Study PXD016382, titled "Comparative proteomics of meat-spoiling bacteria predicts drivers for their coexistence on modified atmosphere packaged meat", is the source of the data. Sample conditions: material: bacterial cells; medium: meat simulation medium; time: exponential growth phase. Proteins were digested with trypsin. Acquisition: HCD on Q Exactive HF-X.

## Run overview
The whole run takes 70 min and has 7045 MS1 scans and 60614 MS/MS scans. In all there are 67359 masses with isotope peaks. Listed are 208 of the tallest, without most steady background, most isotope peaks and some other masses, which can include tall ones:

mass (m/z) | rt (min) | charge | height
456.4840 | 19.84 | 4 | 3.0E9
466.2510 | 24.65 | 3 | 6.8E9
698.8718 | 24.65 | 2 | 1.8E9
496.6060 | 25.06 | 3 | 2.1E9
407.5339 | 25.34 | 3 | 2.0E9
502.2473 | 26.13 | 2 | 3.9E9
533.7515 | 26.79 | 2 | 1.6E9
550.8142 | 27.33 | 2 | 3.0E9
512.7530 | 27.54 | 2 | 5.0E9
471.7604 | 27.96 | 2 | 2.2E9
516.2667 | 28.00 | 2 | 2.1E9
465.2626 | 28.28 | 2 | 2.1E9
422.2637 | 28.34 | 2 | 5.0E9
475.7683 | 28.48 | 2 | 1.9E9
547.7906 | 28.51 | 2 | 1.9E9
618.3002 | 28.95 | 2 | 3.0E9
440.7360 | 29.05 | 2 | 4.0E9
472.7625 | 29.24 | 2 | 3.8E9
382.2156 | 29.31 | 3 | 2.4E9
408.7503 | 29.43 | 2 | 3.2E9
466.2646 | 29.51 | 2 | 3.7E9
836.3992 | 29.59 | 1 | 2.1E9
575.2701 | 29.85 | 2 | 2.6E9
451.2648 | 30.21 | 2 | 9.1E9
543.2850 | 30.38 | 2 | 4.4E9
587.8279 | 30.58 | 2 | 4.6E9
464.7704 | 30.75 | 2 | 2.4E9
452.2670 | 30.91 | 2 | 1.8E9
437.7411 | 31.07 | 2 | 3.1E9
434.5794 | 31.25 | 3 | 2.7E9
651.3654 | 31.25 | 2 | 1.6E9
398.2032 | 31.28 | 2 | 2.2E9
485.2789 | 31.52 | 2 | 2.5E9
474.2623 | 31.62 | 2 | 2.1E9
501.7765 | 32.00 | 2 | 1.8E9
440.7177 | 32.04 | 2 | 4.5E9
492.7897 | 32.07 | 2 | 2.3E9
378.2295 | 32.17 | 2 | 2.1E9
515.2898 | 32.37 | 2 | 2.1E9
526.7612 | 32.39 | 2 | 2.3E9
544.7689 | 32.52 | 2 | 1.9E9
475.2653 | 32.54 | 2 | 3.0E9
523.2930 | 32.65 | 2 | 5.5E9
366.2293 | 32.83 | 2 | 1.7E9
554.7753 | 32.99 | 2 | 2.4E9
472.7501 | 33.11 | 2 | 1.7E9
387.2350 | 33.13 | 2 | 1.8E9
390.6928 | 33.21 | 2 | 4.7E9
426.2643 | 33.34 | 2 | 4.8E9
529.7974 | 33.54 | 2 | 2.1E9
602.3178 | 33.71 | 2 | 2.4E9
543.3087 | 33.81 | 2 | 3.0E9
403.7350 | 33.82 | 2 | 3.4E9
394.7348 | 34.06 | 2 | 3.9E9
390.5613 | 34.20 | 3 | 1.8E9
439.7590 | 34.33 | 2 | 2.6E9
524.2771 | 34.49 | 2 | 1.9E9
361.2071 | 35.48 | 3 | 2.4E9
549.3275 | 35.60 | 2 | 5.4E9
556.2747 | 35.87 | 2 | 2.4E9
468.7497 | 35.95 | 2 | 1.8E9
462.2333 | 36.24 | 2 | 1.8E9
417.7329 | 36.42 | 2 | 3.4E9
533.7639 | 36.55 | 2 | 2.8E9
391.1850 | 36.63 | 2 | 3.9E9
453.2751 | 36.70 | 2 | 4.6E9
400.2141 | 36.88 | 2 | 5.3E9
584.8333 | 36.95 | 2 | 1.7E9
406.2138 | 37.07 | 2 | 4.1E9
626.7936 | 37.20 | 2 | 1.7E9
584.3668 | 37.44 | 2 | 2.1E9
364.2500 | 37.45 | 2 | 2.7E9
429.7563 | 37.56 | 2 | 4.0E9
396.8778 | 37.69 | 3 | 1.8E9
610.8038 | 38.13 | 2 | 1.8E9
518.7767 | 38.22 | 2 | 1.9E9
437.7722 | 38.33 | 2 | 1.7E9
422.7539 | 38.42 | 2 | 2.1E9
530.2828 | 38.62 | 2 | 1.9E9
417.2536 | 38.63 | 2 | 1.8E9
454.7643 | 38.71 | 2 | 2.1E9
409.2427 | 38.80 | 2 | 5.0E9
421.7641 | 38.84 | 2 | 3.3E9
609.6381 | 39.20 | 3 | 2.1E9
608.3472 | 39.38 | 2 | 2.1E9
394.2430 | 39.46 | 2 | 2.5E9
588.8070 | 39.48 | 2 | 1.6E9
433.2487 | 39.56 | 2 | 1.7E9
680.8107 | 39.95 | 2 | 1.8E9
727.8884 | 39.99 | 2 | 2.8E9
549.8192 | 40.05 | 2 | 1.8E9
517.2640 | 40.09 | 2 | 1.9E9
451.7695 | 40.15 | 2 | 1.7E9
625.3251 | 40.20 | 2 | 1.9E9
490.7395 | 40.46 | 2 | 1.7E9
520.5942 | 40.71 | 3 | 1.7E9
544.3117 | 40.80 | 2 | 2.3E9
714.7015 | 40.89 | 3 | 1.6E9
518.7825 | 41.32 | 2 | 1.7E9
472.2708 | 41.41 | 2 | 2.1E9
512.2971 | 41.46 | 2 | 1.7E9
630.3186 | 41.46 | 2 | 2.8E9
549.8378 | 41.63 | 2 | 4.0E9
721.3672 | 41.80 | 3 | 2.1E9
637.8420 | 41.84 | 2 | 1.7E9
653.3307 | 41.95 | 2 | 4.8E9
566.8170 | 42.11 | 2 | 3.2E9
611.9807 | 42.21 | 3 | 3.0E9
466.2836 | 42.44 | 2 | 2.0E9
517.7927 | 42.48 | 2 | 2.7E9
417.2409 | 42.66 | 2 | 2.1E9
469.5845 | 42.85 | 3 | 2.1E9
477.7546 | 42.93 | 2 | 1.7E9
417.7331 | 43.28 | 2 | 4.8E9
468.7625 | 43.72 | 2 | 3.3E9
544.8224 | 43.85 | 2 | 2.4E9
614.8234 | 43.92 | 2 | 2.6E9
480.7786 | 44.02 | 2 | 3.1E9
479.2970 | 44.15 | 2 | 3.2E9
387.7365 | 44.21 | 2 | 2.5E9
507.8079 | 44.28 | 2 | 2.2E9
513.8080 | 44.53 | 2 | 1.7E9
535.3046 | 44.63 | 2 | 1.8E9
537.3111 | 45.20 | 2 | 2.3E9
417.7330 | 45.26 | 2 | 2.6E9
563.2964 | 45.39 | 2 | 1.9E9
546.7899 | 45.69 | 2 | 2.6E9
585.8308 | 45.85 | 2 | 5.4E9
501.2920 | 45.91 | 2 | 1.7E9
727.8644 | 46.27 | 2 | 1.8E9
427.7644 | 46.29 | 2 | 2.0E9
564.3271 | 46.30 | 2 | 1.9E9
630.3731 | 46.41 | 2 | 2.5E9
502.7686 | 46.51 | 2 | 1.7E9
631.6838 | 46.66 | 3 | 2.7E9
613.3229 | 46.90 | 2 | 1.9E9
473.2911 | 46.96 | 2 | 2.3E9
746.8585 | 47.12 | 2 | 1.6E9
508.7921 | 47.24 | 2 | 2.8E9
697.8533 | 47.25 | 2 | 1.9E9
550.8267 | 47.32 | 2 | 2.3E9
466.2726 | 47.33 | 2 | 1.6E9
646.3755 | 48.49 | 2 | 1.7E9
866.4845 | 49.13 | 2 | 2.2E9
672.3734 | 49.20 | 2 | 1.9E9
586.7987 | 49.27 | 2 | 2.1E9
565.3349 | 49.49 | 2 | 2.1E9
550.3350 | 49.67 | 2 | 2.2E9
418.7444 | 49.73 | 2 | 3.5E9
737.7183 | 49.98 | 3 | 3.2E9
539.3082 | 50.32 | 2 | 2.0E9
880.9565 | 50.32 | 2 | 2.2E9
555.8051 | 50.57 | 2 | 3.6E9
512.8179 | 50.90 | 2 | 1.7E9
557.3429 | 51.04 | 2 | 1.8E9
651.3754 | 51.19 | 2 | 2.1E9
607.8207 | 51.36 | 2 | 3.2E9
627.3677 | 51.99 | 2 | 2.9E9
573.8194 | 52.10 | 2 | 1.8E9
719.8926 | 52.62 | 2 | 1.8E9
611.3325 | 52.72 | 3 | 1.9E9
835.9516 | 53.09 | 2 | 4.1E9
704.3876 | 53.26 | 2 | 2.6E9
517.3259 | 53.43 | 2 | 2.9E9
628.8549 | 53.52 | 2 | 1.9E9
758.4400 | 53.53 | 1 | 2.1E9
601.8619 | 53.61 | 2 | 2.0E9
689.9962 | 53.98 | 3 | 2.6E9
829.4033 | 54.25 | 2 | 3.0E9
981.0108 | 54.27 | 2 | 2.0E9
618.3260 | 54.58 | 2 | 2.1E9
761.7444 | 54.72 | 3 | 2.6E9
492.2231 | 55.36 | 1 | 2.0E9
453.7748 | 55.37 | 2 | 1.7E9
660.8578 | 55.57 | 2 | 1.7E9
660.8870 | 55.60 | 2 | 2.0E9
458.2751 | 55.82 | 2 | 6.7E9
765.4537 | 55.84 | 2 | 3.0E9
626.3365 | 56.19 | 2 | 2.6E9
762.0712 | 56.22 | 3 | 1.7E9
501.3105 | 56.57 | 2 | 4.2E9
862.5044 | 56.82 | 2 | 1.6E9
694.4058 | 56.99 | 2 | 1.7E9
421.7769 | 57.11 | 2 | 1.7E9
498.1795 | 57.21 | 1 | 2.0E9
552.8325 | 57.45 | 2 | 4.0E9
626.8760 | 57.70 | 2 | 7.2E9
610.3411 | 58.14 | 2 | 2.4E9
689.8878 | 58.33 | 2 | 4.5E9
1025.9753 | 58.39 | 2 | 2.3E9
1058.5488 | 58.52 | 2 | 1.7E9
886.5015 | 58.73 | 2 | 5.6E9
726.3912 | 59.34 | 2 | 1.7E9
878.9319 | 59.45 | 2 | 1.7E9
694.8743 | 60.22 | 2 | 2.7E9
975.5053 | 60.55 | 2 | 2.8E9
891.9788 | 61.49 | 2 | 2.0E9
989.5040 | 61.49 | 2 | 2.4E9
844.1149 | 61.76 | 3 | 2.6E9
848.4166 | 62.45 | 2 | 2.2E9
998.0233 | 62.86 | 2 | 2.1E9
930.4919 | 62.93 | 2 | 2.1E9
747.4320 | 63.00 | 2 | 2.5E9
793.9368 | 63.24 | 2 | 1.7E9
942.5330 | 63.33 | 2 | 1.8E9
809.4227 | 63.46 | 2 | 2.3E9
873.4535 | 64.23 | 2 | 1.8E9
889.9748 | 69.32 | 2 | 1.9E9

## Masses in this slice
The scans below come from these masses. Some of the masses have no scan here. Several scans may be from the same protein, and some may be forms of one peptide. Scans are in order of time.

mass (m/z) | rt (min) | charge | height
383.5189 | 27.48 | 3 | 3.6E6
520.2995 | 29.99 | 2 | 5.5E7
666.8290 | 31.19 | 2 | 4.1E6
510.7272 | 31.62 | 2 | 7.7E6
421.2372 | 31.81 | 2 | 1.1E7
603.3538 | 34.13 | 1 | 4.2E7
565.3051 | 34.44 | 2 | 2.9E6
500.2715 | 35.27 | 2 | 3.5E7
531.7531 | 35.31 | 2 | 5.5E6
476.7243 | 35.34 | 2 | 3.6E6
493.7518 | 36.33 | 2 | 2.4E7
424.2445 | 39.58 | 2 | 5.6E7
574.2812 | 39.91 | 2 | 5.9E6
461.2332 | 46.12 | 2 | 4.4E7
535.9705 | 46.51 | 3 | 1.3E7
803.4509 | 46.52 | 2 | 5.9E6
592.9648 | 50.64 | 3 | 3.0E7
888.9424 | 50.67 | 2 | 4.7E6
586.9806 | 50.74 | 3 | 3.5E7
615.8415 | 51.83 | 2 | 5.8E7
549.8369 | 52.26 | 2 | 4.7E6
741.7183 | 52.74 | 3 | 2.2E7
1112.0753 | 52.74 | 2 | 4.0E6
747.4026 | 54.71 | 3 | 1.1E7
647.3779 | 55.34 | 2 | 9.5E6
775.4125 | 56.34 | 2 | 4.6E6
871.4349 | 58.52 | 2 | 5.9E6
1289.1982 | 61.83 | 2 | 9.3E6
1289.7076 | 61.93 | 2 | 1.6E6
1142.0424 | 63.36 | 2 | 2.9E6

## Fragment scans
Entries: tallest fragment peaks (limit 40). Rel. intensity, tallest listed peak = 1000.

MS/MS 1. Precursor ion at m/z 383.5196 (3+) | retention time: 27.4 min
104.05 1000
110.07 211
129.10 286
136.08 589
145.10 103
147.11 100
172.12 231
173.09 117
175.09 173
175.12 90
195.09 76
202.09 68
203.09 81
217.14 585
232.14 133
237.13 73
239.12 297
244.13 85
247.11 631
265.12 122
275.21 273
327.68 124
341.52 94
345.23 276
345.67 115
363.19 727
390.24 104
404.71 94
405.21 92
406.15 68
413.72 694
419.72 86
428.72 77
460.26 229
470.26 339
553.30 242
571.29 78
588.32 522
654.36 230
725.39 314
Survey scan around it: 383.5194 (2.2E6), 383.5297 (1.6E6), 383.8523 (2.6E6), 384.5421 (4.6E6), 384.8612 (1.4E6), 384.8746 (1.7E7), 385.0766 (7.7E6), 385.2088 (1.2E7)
Matched peaks:
mz,ion
104.05,Imm-M
129.10,y1-H2O
136.08,Imm-Y
145.10,int. AT-CO
147.11,y1
173.09,int. AT
175.09,int. MA-CO
203.09,int. MA
244.13,int. DK
265.12,a2
275.21,y2
327.68,y5^2
390.24,y3
406.15,b3-H2O
428.72,y7^2
553.30,y4
654.36,y5
725.39,y6
Rank 1: EYMATYDKK
Confidence: near certain, 99%
Competing matches: none

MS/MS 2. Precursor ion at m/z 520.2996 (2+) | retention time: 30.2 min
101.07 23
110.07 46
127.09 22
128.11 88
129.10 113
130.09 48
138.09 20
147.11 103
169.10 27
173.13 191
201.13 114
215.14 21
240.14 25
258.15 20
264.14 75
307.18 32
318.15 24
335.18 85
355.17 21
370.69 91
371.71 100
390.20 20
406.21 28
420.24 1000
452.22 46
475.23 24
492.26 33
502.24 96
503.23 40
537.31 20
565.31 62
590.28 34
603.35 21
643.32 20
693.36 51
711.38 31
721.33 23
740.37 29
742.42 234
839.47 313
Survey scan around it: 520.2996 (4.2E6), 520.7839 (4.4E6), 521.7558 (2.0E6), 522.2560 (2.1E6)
Matched peaks:
mz,ion
101.07,Imm-Q
129.10,y1-H2O
130.09,y1-NH3
147.11,y1
173.13,a2
201.13,b2
258.15,y2-NH3
355.17,int. PEQ
371.71,y6^2
420.24,y7^2
452.22,int. PPEQ
565.31,int. PPEQI
693.36,int. PPEQIQ
742.42,y6
839.47,y7
Rank 1: VTPPEQIQK
Confidence: very likely, 90%
Competing matches: none

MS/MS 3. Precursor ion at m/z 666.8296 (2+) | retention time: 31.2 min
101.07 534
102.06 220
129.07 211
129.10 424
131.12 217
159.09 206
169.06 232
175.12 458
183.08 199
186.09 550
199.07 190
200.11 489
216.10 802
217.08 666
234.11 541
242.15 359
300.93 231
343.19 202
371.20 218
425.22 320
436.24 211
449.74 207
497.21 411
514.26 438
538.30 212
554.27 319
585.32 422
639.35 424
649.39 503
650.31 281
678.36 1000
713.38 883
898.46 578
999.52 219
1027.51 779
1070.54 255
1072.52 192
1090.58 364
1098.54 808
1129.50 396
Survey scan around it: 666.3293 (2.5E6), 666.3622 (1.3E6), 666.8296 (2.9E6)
Matched peaks:
mz,ion
101.07,Imm-Q
102.06,Imm-E
159.09,Imm-W
216.10,y2-H2O
217.08,y2-NH3
234.11,y2
343.19,b2
371.20,int. EIQ
449.74,b7^2
514.26,b8^2
585.32,b4
713.38,b5
898.46,b7
999.52,a8
1027.51,b8
1098.54,b9
Rank 1: WREIQGQEAQS isolated at M+1
Confidence: near certain, 99%
Competing matches: none

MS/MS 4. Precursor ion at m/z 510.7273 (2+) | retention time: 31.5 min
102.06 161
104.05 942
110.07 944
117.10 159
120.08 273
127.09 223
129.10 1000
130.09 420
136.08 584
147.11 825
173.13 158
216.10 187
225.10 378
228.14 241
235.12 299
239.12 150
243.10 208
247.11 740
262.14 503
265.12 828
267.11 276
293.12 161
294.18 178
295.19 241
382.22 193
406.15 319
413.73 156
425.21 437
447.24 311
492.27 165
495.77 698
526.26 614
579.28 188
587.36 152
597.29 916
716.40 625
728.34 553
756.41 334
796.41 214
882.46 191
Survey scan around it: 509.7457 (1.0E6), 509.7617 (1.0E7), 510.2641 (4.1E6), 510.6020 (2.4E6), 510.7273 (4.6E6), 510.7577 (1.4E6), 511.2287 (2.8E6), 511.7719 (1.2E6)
Compared with scan 1, this peptide measures about 128.10 Da lighter. The peaks in common include scan 1's y1. Moved by the same mass: scan 1's y3 to 262.14 (y2 here), y4 to 425.21 (y3 here), y5 to 526.26 (y4 here), y6 to 597.29 (y5 here).
Matched peaks:
mz,ion
102.06,a1
104.05,Imm-M
129.10,y1-H2O
130.09,y1-NH3
136.08,Imm-Y
147.11,y1
262.14,y2
265.12,a2
293.12,b2
406.15,b3-H2O
425.21,y3
526.26,y4
579.28,y5-H2O
597.29,y5
728.34,y6
Rank 1: EYMATYDK
Confidence: near certain, 99%
Competing matches: none

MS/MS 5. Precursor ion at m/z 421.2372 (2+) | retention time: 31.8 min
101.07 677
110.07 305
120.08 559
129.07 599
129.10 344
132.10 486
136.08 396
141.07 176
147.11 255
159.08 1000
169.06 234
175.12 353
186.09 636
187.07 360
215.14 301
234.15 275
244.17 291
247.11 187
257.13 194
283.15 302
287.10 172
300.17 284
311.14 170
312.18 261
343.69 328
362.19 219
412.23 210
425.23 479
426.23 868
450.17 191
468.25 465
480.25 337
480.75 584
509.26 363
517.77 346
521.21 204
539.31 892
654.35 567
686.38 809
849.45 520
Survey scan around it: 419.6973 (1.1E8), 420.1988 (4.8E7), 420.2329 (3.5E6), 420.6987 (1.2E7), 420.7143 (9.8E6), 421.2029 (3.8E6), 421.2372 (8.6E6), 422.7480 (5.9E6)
Matched peaks:
mz,ion
110.07,Imm-H
120.08,Imm-F
147.11,y1
215.14,a2
244.17,y2
300.17,y5^2
362.19,b3-H2O
412.23,parent-H2O^2
509.26,b4-H2O
Rank 1: EIHFAPK
Confidence: very likely, 95%
Competing matches: none

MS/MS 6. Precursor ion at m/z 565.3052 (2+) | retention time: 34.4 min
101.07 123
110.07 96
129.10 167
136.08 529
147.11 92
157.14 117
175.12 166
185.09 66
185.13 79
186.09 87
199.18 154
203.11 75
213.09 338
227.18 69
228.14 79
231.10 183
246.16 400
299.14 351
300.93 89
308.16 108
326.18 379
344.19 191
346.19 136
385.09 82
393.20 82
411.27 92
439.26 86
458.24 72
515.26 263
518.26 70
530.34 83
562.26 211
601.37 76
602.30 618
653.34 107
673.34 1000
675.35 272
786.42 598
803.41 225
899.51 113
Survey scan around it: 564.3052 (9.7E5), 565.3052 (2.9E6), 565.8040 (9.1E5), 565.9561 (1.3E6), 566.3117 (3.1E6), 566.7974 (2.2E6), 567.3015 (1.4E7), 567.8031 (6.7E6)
Matched peaks:
mz,ion
157.14,int. IA-CO
175.12,y1
185.13,int. IA
199.18,int. II-CO
203.11,a2
213.09,b2-H2O
227.18,int. II
231.10,b2
246.16,y2
326.18,b3-H2O
344.19,b3
439.26,b4-H2O
458.24,y4
515.26,y5
602.30,y6
673.34,y7
786.42,y8
899.51,y9
Rank 1: ETIIASGPDAR
Confidence: near certain, 99%
Competing matches: none

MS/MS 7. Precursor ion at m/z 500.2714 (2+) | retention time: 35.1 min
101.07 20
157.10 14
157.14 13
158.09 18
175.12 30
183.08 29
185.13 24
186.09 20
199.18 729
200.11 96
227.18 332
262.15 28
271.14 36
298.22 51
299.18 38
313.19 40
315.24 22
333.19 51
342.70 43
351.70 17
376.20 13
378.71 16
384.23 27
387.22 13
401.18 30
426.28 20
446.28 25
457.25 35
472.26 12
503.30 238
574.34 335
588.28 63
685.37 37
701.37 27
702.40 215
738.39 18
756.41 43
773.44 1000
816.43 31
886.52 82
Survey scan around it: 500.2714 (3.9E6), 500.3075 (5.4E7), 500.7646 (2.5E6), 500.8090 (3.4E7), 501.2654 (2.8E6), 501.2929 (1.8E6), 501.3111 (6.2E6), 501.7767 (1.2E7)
Matched peaks:
mz,ion
158.09,a2
175.12,y1
186.09,b2
262.15,y2
299.18,b3
376.20,y3
588.28,y5
701.37,y6
738.39,b7
Rank 1: NALIPDNSR
Confidence: very likely, 90%
Competing matches: none
Probably co-isolated: IIAQAGLASR/2 at m/z 500.31, with b2 227.18, b3 298.22, y3 333.19, b4 426.28, y4 446.28, y5 503.30, y6 574.34, y7 702.40, y8 773.44, y9 886.52

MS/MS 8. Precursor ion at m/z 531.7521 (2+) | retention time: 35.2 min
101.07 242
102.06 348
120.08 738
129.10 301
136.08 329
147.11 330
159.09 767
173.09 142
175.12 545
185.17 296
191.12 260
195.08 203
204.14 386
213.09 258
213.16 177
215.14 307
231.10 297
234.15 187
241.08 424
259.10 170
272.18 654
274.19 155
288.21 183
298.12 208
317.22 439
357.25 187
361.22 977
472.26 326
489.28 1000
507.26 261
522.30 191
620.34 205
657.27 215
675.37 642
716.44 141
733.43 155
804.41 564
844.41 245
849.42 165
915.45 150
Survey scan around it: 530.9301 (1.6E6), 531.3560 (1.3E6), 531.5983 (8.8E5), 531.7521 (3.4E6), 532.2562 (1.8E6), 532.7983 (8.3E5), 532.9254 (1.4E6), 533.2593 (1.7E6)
Matched peaks:
mz,ion
101.07,Imm-Q
102.06,a1
159.09,Imm-W
175.12,y1
231.10,a2
241.08,b2-H2O
259.10,b2
274.19,y2
361.22,y3
472.26,y4-NH3
489.28,y4
675.37,y5
804.41,y6
915.45,y7-H2O
Rank 1: EEEWQSVR
Confidence: near certain, 99%
Competing matches: none

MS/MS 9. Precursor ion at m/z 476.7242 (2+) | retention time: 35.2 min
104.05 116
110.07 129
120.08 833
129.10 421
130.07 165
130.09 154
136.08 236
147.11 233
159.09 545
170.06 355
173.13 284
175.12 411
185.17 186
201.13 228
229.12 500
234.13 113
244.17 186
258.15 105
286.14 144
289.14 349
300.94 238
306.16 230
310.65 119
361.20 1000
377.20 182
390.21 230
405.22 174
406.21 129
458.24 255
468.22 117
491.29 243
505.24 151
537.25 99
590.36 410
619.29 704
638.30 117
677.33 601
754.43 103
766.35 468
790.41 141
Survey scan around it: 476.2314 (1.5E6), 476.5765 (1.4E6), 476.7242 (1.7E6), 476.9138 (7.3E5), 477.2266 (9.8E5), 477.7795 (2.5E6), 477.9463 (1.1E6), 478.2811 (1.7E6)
Matched peaks:
mz,ion
120.08,Imm-F
159.09,Imm-W
175.12,y1
306.16,a2
390.21,y3
505.24,y4
619.29,y5
766.35,y6
Rank 1: WFNDSQR
Confidence: near certain, 99%
Competing matches: none

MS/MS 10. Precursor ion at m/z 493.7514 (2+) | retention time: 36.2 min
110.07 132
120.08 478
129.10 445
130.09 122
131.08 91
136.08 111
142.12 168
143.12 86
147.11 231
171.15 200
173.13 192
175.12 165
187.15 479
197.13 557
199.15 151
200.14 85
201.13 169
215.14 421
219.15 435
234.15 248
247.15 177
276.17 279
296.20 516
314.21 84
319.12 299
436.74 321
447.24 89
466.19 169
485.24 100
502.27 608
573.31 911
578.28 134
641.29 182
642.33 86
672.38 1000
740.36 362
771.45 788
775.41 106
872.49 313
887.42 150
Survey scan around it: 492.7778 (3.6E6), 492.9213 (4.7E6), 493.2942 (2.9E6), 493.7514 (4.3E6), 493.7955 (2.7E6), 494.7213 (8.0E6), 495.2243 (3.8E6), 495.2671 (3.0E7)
Matched peaks:
mz,ion
120.08,Imm-F
129.10,y1-H2O
130.09,y1-NH3
136.08,Imm-Y
147.11,y1
219.15,a2
247.15,b2
485.24,parent-NH3^2
641.29,y5
740.36,y6
887.42,y7
Rank 1: VFVSDYEK
Confidence: near certain, 99%
Competing matches: none
Probably co-isolated: ITVVAPETR/2 at m/z 493.29, with y1 175.12, b2 215.14, y2 276.17, b3 314.21, y4 502.27, y5 573.31, y6 672.38, y7 771.45, y8 872.49

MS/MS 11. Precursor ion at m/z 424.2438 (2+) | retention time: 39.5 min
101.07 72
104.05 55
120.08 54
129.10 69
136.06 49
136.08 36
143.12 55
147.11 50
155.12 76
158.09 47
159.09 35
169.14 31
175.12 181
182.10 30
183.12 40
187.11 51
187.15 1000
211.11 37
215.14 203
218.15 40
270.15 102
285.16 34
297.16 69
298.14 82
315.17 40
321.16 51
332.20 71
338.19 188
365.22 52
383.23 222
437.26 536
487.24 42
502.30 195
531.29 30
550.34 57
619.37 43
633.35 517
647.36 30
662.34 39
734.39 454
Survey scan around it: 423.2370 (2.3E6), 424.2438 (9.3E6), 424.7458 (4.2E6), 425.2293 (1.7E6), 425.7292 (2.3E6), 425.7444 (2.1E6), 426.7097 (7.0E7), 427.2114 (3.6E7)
Matched peaks:
mz,ion
104.05,Imm-M
129.10,y1-H2O
147.11,y1
187.15,a2
215.14,b2
218.15,y2
285.16,int. GLN
315.17,y3-NH3
332.20,y3
502.30,y5
633.35,y6
Rank 1: TLMGLNAK
Confidence: near certain, 99%
Competing matches: none

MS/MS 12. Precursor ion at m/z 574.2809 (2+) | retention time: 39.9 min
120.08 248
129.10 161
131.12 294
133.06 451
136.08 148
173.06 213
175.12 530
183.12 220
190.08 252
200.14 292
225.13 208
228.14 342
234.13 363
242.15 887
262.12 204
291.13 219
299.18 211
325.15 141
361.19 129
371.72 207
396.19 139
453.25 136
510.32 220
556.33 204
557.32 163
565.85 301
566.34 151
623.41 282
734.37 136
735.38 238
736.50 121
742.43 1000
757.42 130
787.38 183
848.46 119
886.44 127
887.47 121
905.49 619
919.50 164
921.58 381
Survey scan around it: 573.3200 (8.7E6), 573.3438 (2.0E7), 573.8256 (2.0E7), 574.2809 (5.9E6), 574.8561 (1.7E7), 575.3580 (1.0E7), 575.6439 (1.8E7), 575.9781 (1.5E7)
Matched peaks:
mz,ion
120.08,Imm-F
129.10,y1-H2O
136.08,Imm-Y
234.13,a2
262.12,b2
361.19,b3
787.38,y6
886.44,y7
Rank 1: NFVYAYDQK
Confidence: very likely, 90%
Competing matches: none

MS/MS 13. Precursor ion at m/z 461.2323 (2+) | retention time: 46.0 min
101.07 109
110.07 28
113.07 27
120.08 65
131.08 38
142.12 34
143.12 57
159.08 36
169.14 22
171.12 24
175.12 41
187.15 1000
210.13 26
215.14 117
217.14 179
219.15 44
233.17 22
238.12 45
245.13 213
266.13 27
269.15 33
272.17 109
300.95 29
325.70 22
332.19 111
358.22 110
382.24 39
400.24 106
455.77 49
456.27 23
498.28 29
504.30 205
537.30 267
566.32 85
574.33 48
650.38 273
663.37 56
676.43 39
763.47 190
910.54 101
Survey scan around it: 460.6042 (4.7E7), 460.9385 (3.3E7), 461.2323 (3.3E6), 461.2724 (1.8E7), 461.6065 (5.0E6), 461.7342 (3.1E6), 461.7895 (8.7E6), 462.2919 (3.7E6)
Matched peaks:
mz,ion
120.08,Imm-F
175.12,y1
332.19,y5^2
566.32,y4
663.37,y5
Rank 1: EEPPFFR
Confidence: very likely, 90%
Competing matches: none

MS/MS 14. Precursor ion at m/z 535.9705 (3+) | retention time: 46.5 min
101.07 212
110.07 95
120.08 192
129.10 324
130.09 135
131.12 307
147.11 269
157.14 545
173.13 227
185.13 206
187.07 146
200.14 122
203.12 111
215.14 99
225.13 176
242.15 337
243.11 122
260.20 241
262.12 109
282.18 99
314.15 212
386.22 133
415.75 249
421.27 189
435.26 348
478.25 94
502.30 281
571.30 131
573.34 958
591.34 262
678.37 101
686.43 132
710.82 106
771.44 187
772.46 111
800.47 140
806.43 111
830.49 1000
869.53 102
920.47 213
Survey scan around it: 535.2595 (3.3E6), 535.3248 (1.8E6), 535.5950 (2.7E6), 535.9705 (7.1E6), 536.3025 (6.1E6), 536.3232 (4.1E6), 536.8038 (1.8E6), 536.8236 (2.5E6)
Matched peaks:
mz,ion
101.07,Imm-Q
129.10,y1-H2O
130.09,y1-NH3
147.11,y1
260.20,y2
314.15,int. ANQ
478.25,b3
502.30,y4
573.34,y5
591.34,b4
678.37,b5
686.43,y6
800.47,y7
806.43,b6
920.47,b7
Rank 1: KYWLSQNIANQIK
Confidence: near certain, 99%
Competing matches: none

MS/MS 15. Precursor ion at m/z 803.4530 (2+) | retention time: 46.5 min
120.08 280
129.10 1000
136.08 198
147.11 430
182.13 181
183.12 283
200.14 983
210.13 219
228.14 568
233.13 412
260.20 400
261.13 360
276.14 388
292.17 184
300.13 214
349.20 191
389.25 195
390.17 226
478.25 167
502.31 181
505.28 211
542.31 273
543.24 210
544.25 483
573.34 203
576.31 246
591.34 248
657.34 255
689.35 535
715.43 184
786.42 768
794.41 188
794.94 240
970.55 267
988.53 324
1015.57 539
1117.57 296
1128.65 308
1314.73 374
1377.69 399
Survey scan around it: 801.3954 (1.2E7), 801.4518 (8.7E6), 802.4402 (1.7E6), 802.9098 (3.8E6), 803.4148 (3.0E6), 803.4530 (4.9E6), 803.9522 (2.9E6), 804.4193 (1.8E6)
Same neutral mass as scan 14, at another charge and at about the same time. Recurring here: that scan's b3, b4, y1, y2, y4 and y5.
Matched peaks:
mz,ion
129.10,y1-H2O
136.08,Imm-Y
147.11,y1
260.20,y2
292.17,b2
478.25,b3
502.31,y4
573.34,y5
591.34,b4
794.94,parent-NH3^2
1015.57,y9
1128.65,y10
1314.73,y11
Rank 1: KYWLSQNIANQIK
Confidence: near certain, 99%
Competing matches: none
Probably co-isolated: QVPYEGDTPVAVAMK/2 at m/z 802.91, with b2 228.14, y3 349.20, y7 715.43, y10 988.53, y11 1117.57, y13 1377.69

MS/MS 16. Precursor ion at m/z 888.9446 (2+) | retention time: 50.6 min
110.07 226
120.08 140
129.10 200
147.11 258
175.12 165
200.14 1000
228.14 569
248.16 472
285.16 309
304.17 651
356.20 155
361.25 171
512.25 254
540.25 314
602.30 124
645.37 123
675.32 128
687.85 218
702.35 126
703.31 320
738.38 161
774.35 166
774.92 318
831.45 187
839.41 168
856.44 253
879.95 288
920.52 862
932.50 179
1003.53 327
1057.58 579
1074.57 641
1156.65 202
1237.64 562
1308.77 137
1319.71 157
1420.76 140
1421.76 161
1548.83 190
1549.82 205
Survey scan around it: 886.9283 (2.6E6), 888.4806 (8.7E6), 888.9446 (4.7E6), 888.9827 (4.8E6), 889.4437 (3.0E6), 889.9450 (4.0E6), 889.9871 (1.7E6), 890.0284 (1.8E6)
Matched peaks:
mz,ion
110.07,Imm-H
175.12,y1
304.17,y2
512.25,a5
540.25,b5
645.37,y5
675.32,a6
687.85,y11^2
703.31,b6
738.38,y12^2
774.35,b7
831.45,y6
839.41,y14^2
932.50,y7
1003.53,y8
1074.57,y9
1237.64,y10
Rank 1: VSDTHYAATWLLDER
Confidence: near certain, 99%
Competing matches: none
Probably co-isolated: NIGATYVHPDVTFLTK/2 at m/z 888.48, with y1 147.11, b2 228.14, y2 248.16, b3 285.16, b4 356.20, y3 361.25, b8 856.44, y8 920.52, y9 1057.58, y10 1156.65, y11 1319.71, y12 1420.76, y14 1548.83

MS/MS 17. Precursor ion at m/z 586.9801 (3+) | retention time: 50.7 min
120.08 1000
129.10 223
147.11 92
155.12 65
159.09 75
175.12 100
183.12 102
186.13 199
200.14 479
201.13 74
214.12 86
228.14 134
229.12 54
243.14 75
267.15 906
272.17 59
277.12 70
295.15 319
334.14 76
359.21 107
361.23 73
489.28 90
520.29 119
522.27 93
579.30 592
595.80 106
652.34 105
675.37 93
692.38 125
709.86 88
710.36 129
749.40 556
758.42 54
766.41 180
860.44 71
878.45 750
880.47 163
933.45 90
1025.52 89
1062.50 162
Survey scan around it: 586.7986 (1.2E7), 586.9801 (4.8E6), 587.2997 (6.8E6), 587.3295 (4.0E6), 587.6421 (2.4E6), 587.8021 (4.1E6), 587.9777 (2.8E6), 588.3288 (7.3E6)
Relative to scan 8, the neutral mass is about 696.43 Da heavier. Recurring here: that scan's y1, y3, y4 and y5.
Matched peaks:
mz,ion
159.09,Imm-W
175.12,y1
200.14,a2
228.14,b2
361.23,y3
489.28,y4
595.80,y9^2
652.34,y10^2
675.37,y5
709.86,y11^2
710.36,y11^2 13C
766.41,y12^2
933.45,y7
1062.50,y8
Rank 1: NLLDLKEEEWQSVR
Confidence: near certain, 99%
Competing matches: none
Probably co-isolated: FFEGLGYSPR/2 at m/z 586.80, with y2 272.17, b2 295.15, y3 359.21, y4 522.27, y5 579.30, y6 692.38, y7 749.40, y8 878.45, y9 1025.52

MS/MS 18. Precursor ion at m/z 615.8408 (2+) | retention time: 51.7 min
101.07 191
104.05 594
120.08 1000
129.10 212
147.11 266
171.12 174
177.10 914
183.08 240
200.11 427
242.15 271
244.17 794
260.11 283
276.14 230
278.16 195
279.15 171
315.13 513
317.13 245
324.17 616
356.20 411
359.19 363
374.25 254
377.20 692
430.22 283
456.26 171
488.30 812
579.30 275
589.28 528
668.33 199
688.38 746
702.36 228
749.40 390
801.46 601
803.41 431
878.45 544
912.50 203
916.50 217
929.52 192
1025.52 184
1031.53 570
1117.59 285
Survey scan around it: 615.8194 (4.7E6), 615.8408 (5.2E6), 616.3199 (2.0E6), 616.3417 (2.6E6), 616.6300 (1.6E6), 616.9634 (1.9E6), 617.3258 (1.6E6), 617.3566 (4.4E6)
Matched peaks:
mz,ion
101.07,Imm-Q
104.05,Imm-M
129.10,y1-H2O
147.11,y1
171.12,b2
278.16,y2
317.13,int. GMQ
430.22,b4
456.26,y8-H2O^2
488.30,y4
688.38,y6
801.46,y7
912.50,y8-NH3
929.52,y8
1117.59,y10
Rank 1: IGMQIAEPLMK
Confidence: near certain, 99%
Competing matches: none

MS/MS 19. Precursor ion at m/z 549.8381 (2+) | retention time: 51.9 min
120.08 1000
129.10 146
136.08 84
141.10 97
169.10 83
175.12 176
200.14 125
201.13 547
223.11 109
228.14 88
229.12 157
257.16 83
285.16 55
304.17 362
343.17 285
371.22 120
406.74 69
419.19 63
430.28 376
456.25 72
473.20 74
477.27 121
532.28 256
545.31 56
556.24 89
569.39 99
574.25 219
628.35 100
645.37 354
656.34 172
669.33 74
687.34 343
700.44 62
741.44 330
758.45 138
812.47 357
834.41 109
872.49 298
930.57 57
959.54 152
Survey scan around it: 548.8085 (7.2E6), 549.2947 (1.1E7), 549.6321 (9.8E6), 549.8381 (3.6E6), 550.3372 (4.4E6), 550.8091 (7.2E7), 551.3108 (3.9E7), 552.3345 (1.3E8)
Matched peaks: none made
Rank 1: no confident match

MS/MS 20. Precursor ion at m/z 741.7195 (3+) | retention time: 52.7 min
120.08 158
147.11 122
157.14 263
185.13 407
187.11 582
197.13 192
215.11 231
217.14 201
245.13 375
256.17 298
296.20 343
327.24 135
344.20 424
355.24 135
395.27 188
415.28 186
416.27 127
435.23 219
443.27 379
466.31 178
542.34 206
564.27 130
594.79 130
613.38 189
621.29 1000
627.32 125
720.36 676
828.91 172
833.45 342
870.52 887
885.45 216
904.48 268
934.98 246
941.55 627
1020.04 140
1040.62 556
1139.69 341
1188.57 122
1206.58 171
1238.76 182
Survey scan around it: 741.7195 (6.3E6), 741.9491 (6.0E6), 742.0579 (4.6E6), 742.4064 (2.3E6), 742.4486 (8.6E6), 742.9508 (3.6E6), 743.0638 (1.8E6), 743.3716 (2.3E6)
Matched peaks:
mz,ion
120.08,Imm-F
147.11,y1
187.11,a2
215.11,b2
435.23,y5
564.27,y6
594.79,b11-H2O^2
621.29,y7
720.36,y8
833.45,y9
904.48,y10
1188.57,b11-H2O
1206.58,b11
Rank 1: DVSFDLNKGETLAIVGESGSGK
Confidence: very likely, 90%
Competing matches: none
Probably co-isolated: FPVVVAPVTGQLQK/2 at m/z 741.95, with b2 245.13, b3 344.20, b4 443.27, b5 542.34, b6 613.38, y8 870.52, y9 941.55, y10 1040.62, y11 1139.69, y12 1238.76

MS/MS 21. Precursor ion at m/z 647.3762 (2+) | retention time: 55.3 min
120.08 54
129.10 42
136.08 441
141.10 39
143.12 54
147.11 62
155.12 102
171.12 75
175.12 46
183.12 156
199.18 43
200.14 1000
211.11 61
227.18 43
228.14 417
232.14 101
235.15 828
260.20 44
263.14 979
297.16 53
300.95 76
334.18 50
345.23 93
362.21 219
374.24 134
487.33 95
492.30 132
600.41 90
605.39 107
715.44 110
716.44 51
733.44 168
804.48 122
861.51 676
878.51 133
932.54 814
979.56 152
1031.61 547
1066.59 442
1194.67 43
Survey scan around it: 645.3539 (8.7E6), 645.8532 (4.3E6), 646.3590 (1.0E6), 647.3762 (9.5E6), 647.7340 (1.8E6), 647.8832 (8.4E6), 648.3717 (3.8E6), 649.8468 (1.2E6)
Matched peaks:
mz,ion
120.08,Imm-F
136.08,Imm-Y
143.12,int. VA-CO
171.12,int. VA
175.12,y1
228.14,int. VAG
232.14,y2
235.15,a2
263.14,b2
334.18,int. YVA
345.23,y3
362.21,b3
492.30,y4
605.39,y5
733.44,y6
804.48,y7
861.51,y8
932.54,y9
1031.61,y10
1194.67,y11
Rank 1: VYVAGAQLFLGR
Confidence: near certain, 99%
Competing matches: none

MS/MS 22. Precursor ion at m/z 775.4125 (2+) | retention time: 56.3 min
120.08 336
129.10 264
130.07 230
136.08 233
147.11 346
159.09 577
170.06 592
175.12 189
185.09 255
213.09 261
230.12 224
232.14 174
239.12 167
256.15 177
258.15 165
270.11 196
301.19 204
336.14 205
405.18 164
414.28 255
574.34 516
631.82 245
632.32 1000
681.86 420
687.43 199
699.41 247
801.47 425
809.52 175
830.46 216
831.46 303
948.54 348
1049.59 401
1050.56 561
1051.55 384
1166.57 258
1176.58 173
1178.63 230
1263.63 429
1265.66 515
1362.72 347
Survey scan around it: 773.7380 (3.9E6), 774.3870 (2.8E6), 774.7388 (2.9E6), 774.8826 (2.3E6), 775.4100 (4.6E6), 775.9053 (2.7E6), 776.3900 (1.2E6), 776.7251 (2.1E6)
Matched peaks:
mz,ion
120.08,Imm-F
159.09,Imm-W
175.12,y1
232.14,y2
256.15,a2
574.34,y5
681.86,y12^2
687.43,y6
801.47,y7
948.54,y8
1049.59,y9
1178.63,y10
1265.66,y11
1362.72,y12
Rank 1: WPSETFNITQLGR isolated at M+1
Confidence: very likely, 90%
Competing matches: none

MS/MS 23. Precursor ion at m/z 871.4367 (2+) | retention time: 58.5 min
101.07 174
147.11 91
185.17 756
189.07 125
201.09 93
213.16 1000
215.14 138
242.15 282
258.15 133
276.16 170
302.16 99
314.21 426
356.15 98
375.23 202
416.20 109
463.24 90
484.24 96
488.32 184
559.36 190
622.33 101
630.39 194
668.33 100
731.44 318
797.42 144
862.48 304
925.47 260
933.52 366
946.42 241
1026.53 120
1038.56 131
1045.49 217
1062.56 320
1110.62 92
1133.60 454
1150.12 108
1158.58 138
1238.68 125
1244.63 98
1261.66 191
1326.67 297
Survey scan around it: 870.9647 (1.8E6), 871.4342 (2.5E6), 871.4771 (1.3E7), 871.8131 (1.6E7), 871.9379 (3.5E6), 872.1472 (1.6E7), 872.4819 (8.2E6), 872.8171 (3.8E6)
Matched peaks:
mz,ion
101.07,Imm-Q
189.07,b2
302.16,b3
416.20,b4
668.33,y5
946.42,y7
1045.49,y8
1158.58,y9
1326.67,y11
Rank 1: MGLNPALVYDMYAQR
Confidence: near certain, 99%
Competing matches: none
Probably co-isolated: VLTPEEKAELQIQAEAMTAALVEK/3 at m/z 871.48, with y1 147.11, b2 213.16, y2 276.16, b3 314.21, y3 375.23, y4 488.32, y6 630.39, y7 731.44, y8 862.48, y9 933.52, y10 1062.56, b10 1110.62, y11 1133.60, b11 1238.68, y12 1261.66

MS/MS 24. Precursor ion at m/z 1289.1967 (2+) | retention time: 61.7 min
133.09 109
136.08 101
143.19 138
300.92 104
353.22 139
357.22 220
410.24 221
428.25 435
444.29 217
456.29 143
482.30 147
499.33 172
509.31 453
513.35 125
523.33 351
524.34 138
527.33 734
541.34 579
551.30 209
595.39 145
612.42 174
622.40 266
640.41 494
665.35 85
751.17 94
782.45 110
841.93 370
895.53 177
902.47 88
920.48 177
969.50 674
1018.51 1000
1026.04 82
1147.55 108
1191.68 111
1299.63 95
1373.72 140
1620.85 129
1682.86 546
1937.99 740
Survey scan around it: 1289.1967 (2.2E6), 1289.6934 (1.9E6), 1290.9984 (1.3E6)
Matched peaks:
mz,ion
357.22,b4
456.29,b5
499.33,a6
509.31,b6-H2O
527.33,b6
551.30,y5
612.42,a7
622.40,b7-H2O
640.41,b7
841.93,y16^2
895.53,b10
969.50,y19^2
1018.51,y10
1026.04,y20^2
1147.55,y11
1373.72,y13
1682.86,y16
1937.99,y19
Rank 1: VGSLVAIPGTPPDLLEPPTGDAFASR
Confidence: very likely, 90%
Competing matches: none

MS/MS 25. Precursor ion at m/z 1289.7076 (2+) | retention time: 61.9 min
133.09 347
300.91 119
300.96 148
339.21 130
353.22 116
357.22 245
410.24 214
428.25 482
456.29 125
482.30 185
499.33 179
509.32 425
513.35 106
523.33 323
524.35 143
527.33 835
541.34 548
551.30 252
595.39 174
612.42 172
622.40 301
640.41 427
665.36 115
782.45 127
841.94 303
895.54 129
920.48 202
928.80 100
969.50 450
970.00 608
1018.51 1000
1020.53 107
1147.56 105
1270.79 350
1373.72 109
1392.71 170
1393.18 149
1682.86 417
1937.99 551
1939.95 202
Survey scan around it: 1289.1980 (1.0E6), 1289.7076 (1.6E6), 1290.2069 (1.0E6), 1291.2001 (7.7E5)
Matched peaks:
mz,ion
339.21,b4-H2O
357.22,b4
456.29,b5
499.33,a6
509.32,b6-H2O
527.33,b6
551.30,y5
612.42,a7
622.40,b7-H2O
640.41,b7
665.36,int. PPDLLE
841.94,y16^2
895.54,b10
969.50,y19^2
970.00,y19^2 13C
1018.51,y10
1147.56,y11
1373.72,y13
1682.86,y16
1937.99,y19
Rank 1: VGSLVAIPGTPPDLLEPPTGDAFASR isolated at M+1
Confidence: very likely, 90%
Competing matches: none

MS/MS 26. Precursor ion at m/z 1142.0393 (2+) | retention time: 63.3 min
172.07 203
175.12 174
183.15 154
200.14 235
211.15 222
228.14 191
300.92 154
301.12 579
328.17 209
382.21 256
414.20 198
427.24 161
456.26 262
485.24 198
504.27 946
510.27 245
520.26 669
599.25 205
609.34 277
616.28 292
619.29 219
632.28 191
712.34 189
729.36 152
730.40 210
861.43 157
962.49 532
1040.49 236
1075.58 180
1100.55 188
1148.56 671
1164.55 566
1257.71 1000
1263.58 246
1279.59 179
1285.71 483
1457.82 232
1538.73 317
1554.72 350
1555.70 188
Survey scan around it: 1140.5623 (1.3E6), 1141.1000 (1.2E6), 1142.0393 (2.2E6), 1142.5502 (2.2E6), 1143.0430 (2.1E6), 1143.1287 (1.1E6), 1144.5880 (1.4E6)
Matched peaks:
mz,ion
172.07,b2
175.12,y1
301.12,b3
414.20,b4
485.24,b5
504.27,y4
520.26,int. MIFQ
599.25,b6-NH3
616.28,b6
619.29,y5
712.34,b7-NH3
729.36,b7
1100.55,y10-CH4SO
1164.55,y10
1279.59,y11
1554.72,y13
Rank 1: GNEIAMIFQDPM[Oxidation]TSLDPTMR
Confidence: very likely, 95%
Competing matches: none

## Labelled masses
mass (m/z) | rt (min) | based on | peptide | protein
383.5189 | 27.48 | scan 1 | EYMATYDKK | Pore-forming protein (A0A9Q3SUL5)
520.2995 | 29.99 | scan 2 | VTPPEQIQK | ABC transporter ATP-binding protein (A0A9Q3SYT8)
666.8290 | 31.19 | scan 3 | WREIQGQEAQS isolated at M+1 | ABC transporter ATP-binding protein (A0A9Q3SYT8)
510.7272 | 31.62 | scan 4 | EYMATYDK | Pore-forming protein (A0A9Q3SUL5)
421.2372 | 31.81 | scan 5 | EIHFAPK | Glycosyltransferase (A0A9Q3SYD4)
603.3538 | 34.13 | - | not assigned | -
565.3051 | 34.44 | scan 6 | ETIIASGPDAR | Substrate-binding protein (A0ABM9V8S0)
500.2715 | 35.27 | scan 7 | NALIPDNSR | ABC transporter ATP-binding protein (A0A9Q3SYT8)
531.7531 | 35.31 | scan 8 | EEEWQSVR | ABC transporter ATP-binding protein (A0A9Q3SYT8)
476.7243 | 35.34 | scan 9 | WFNDSQR | Glycosyltransferase (A0A9Q3SYD4)
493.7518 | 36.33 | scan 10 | VFVSDYEK | Pore-forming protein (A0A9Q3SUL5)
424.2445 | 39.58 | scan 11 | TLMGLNAK | ABC transporter ATP-binding protein (A0A9Q3SYT8)
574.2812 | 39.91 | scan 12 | NFVYAYDQK | Glycosyltransferase (A0A9Q3SYD4)
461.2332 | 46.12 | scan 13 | EEPPFFR | ABC transporter ATP-binding protein (A0A9Q3SYT8)
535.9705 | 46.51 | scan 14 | KYWLSQNIANQIK | Pore-forming protein (A0A9Q3SUL5)
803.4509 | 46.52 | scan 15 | KYWLSQNIANQIK | Pore-forming protein (A0A9Q3SUL5)
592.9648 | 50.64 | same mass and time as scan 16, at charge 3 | VSDTHYAATWLLDER | ABC transporter ATP-binding protein (A0A9Q3SYT8)
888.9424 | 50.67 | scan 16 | VSDTHYAATWLLDER | ABC transporter ATP-binding protein (A0A9Q3SYT8)
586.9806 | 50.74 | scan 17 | NLLDLKEEEWQSVR | ABC transporter ATP-binding protein (A0A9Q3SYT8)
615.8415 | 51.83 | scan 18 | IGMQIAEPLMK | ABC transporter ATP-binding protein (A0A9Q3SYT8)
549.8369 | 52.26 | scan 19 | not assigned | -
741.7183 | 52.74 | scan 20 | DVSFDLNKGETLAIVGESGSGK | ABC transporter ATP-binding protein (A0A9Q3SYT8)
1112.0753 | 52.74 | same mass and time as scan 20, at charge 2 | DVSFDLNKGETLAIVGESGSGK | ABC transporter ATP-binding protein (A0A9Q3SYT8)
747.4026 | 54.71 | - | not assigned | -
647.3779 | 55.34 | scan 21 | VYVAGAQLFLGR | Pore-forming protein (A0A9Q3SUL5)
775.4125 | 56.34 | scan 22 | WPSETFNITQLGR isolated at M+1 | Glycosyltransferase (A0A9Q3SYD4)
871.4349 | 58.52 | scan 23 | MGLNPALVYDMYAQR | Glycosyltransferase (A0A9Q3SYD4)
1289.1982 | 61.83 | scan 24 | VGSLVAIPGTPPDLLEPPTGDAFASR | ABC transporter ATP-binding protein (A0A9Q3SYT8)
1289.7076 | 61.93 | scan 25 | VGSLVAIPGTPPDLLEPPTGDAFASR isolated at M+1 | ABC transporter ATP-binding protein (A0A9Q3SYT8)
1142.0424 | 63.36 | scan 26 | GNEIAMIFQDPM[Oxidation]TSLDPTMR | ABC transporter ATP-binding protein (A0A9Q3SYT8)

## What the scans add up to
- Scans 1, 4, 10, 14, 15 and 21: 5 peptides of Pore-forming protein (C122C_0331, A0A9Q3SUL5). These scans cover residues 64-83 and 109-130 of its 133 residues.
- Scans 2, 3, 7, 8, 11, 13, 16, 17, 18, 20, 24, 25 and 26: 12 peptides of ABC transporter ATP-binding protein (C122C_1635, A0A9Q3SYT8). These scans cover residues 27-48, 54-70, 77-121, 267-292, 303-324, 328-336 and 341-351 of its 351 residues.
- Scans 5, 9, 12, 22 and 23: 5 peptides of Glycosyltransferase (KIJ12_04120, A0A9Q3SYD4). These scans cover residues 57-71, 117-123, 184-192 and 207-226 of its 286 residues.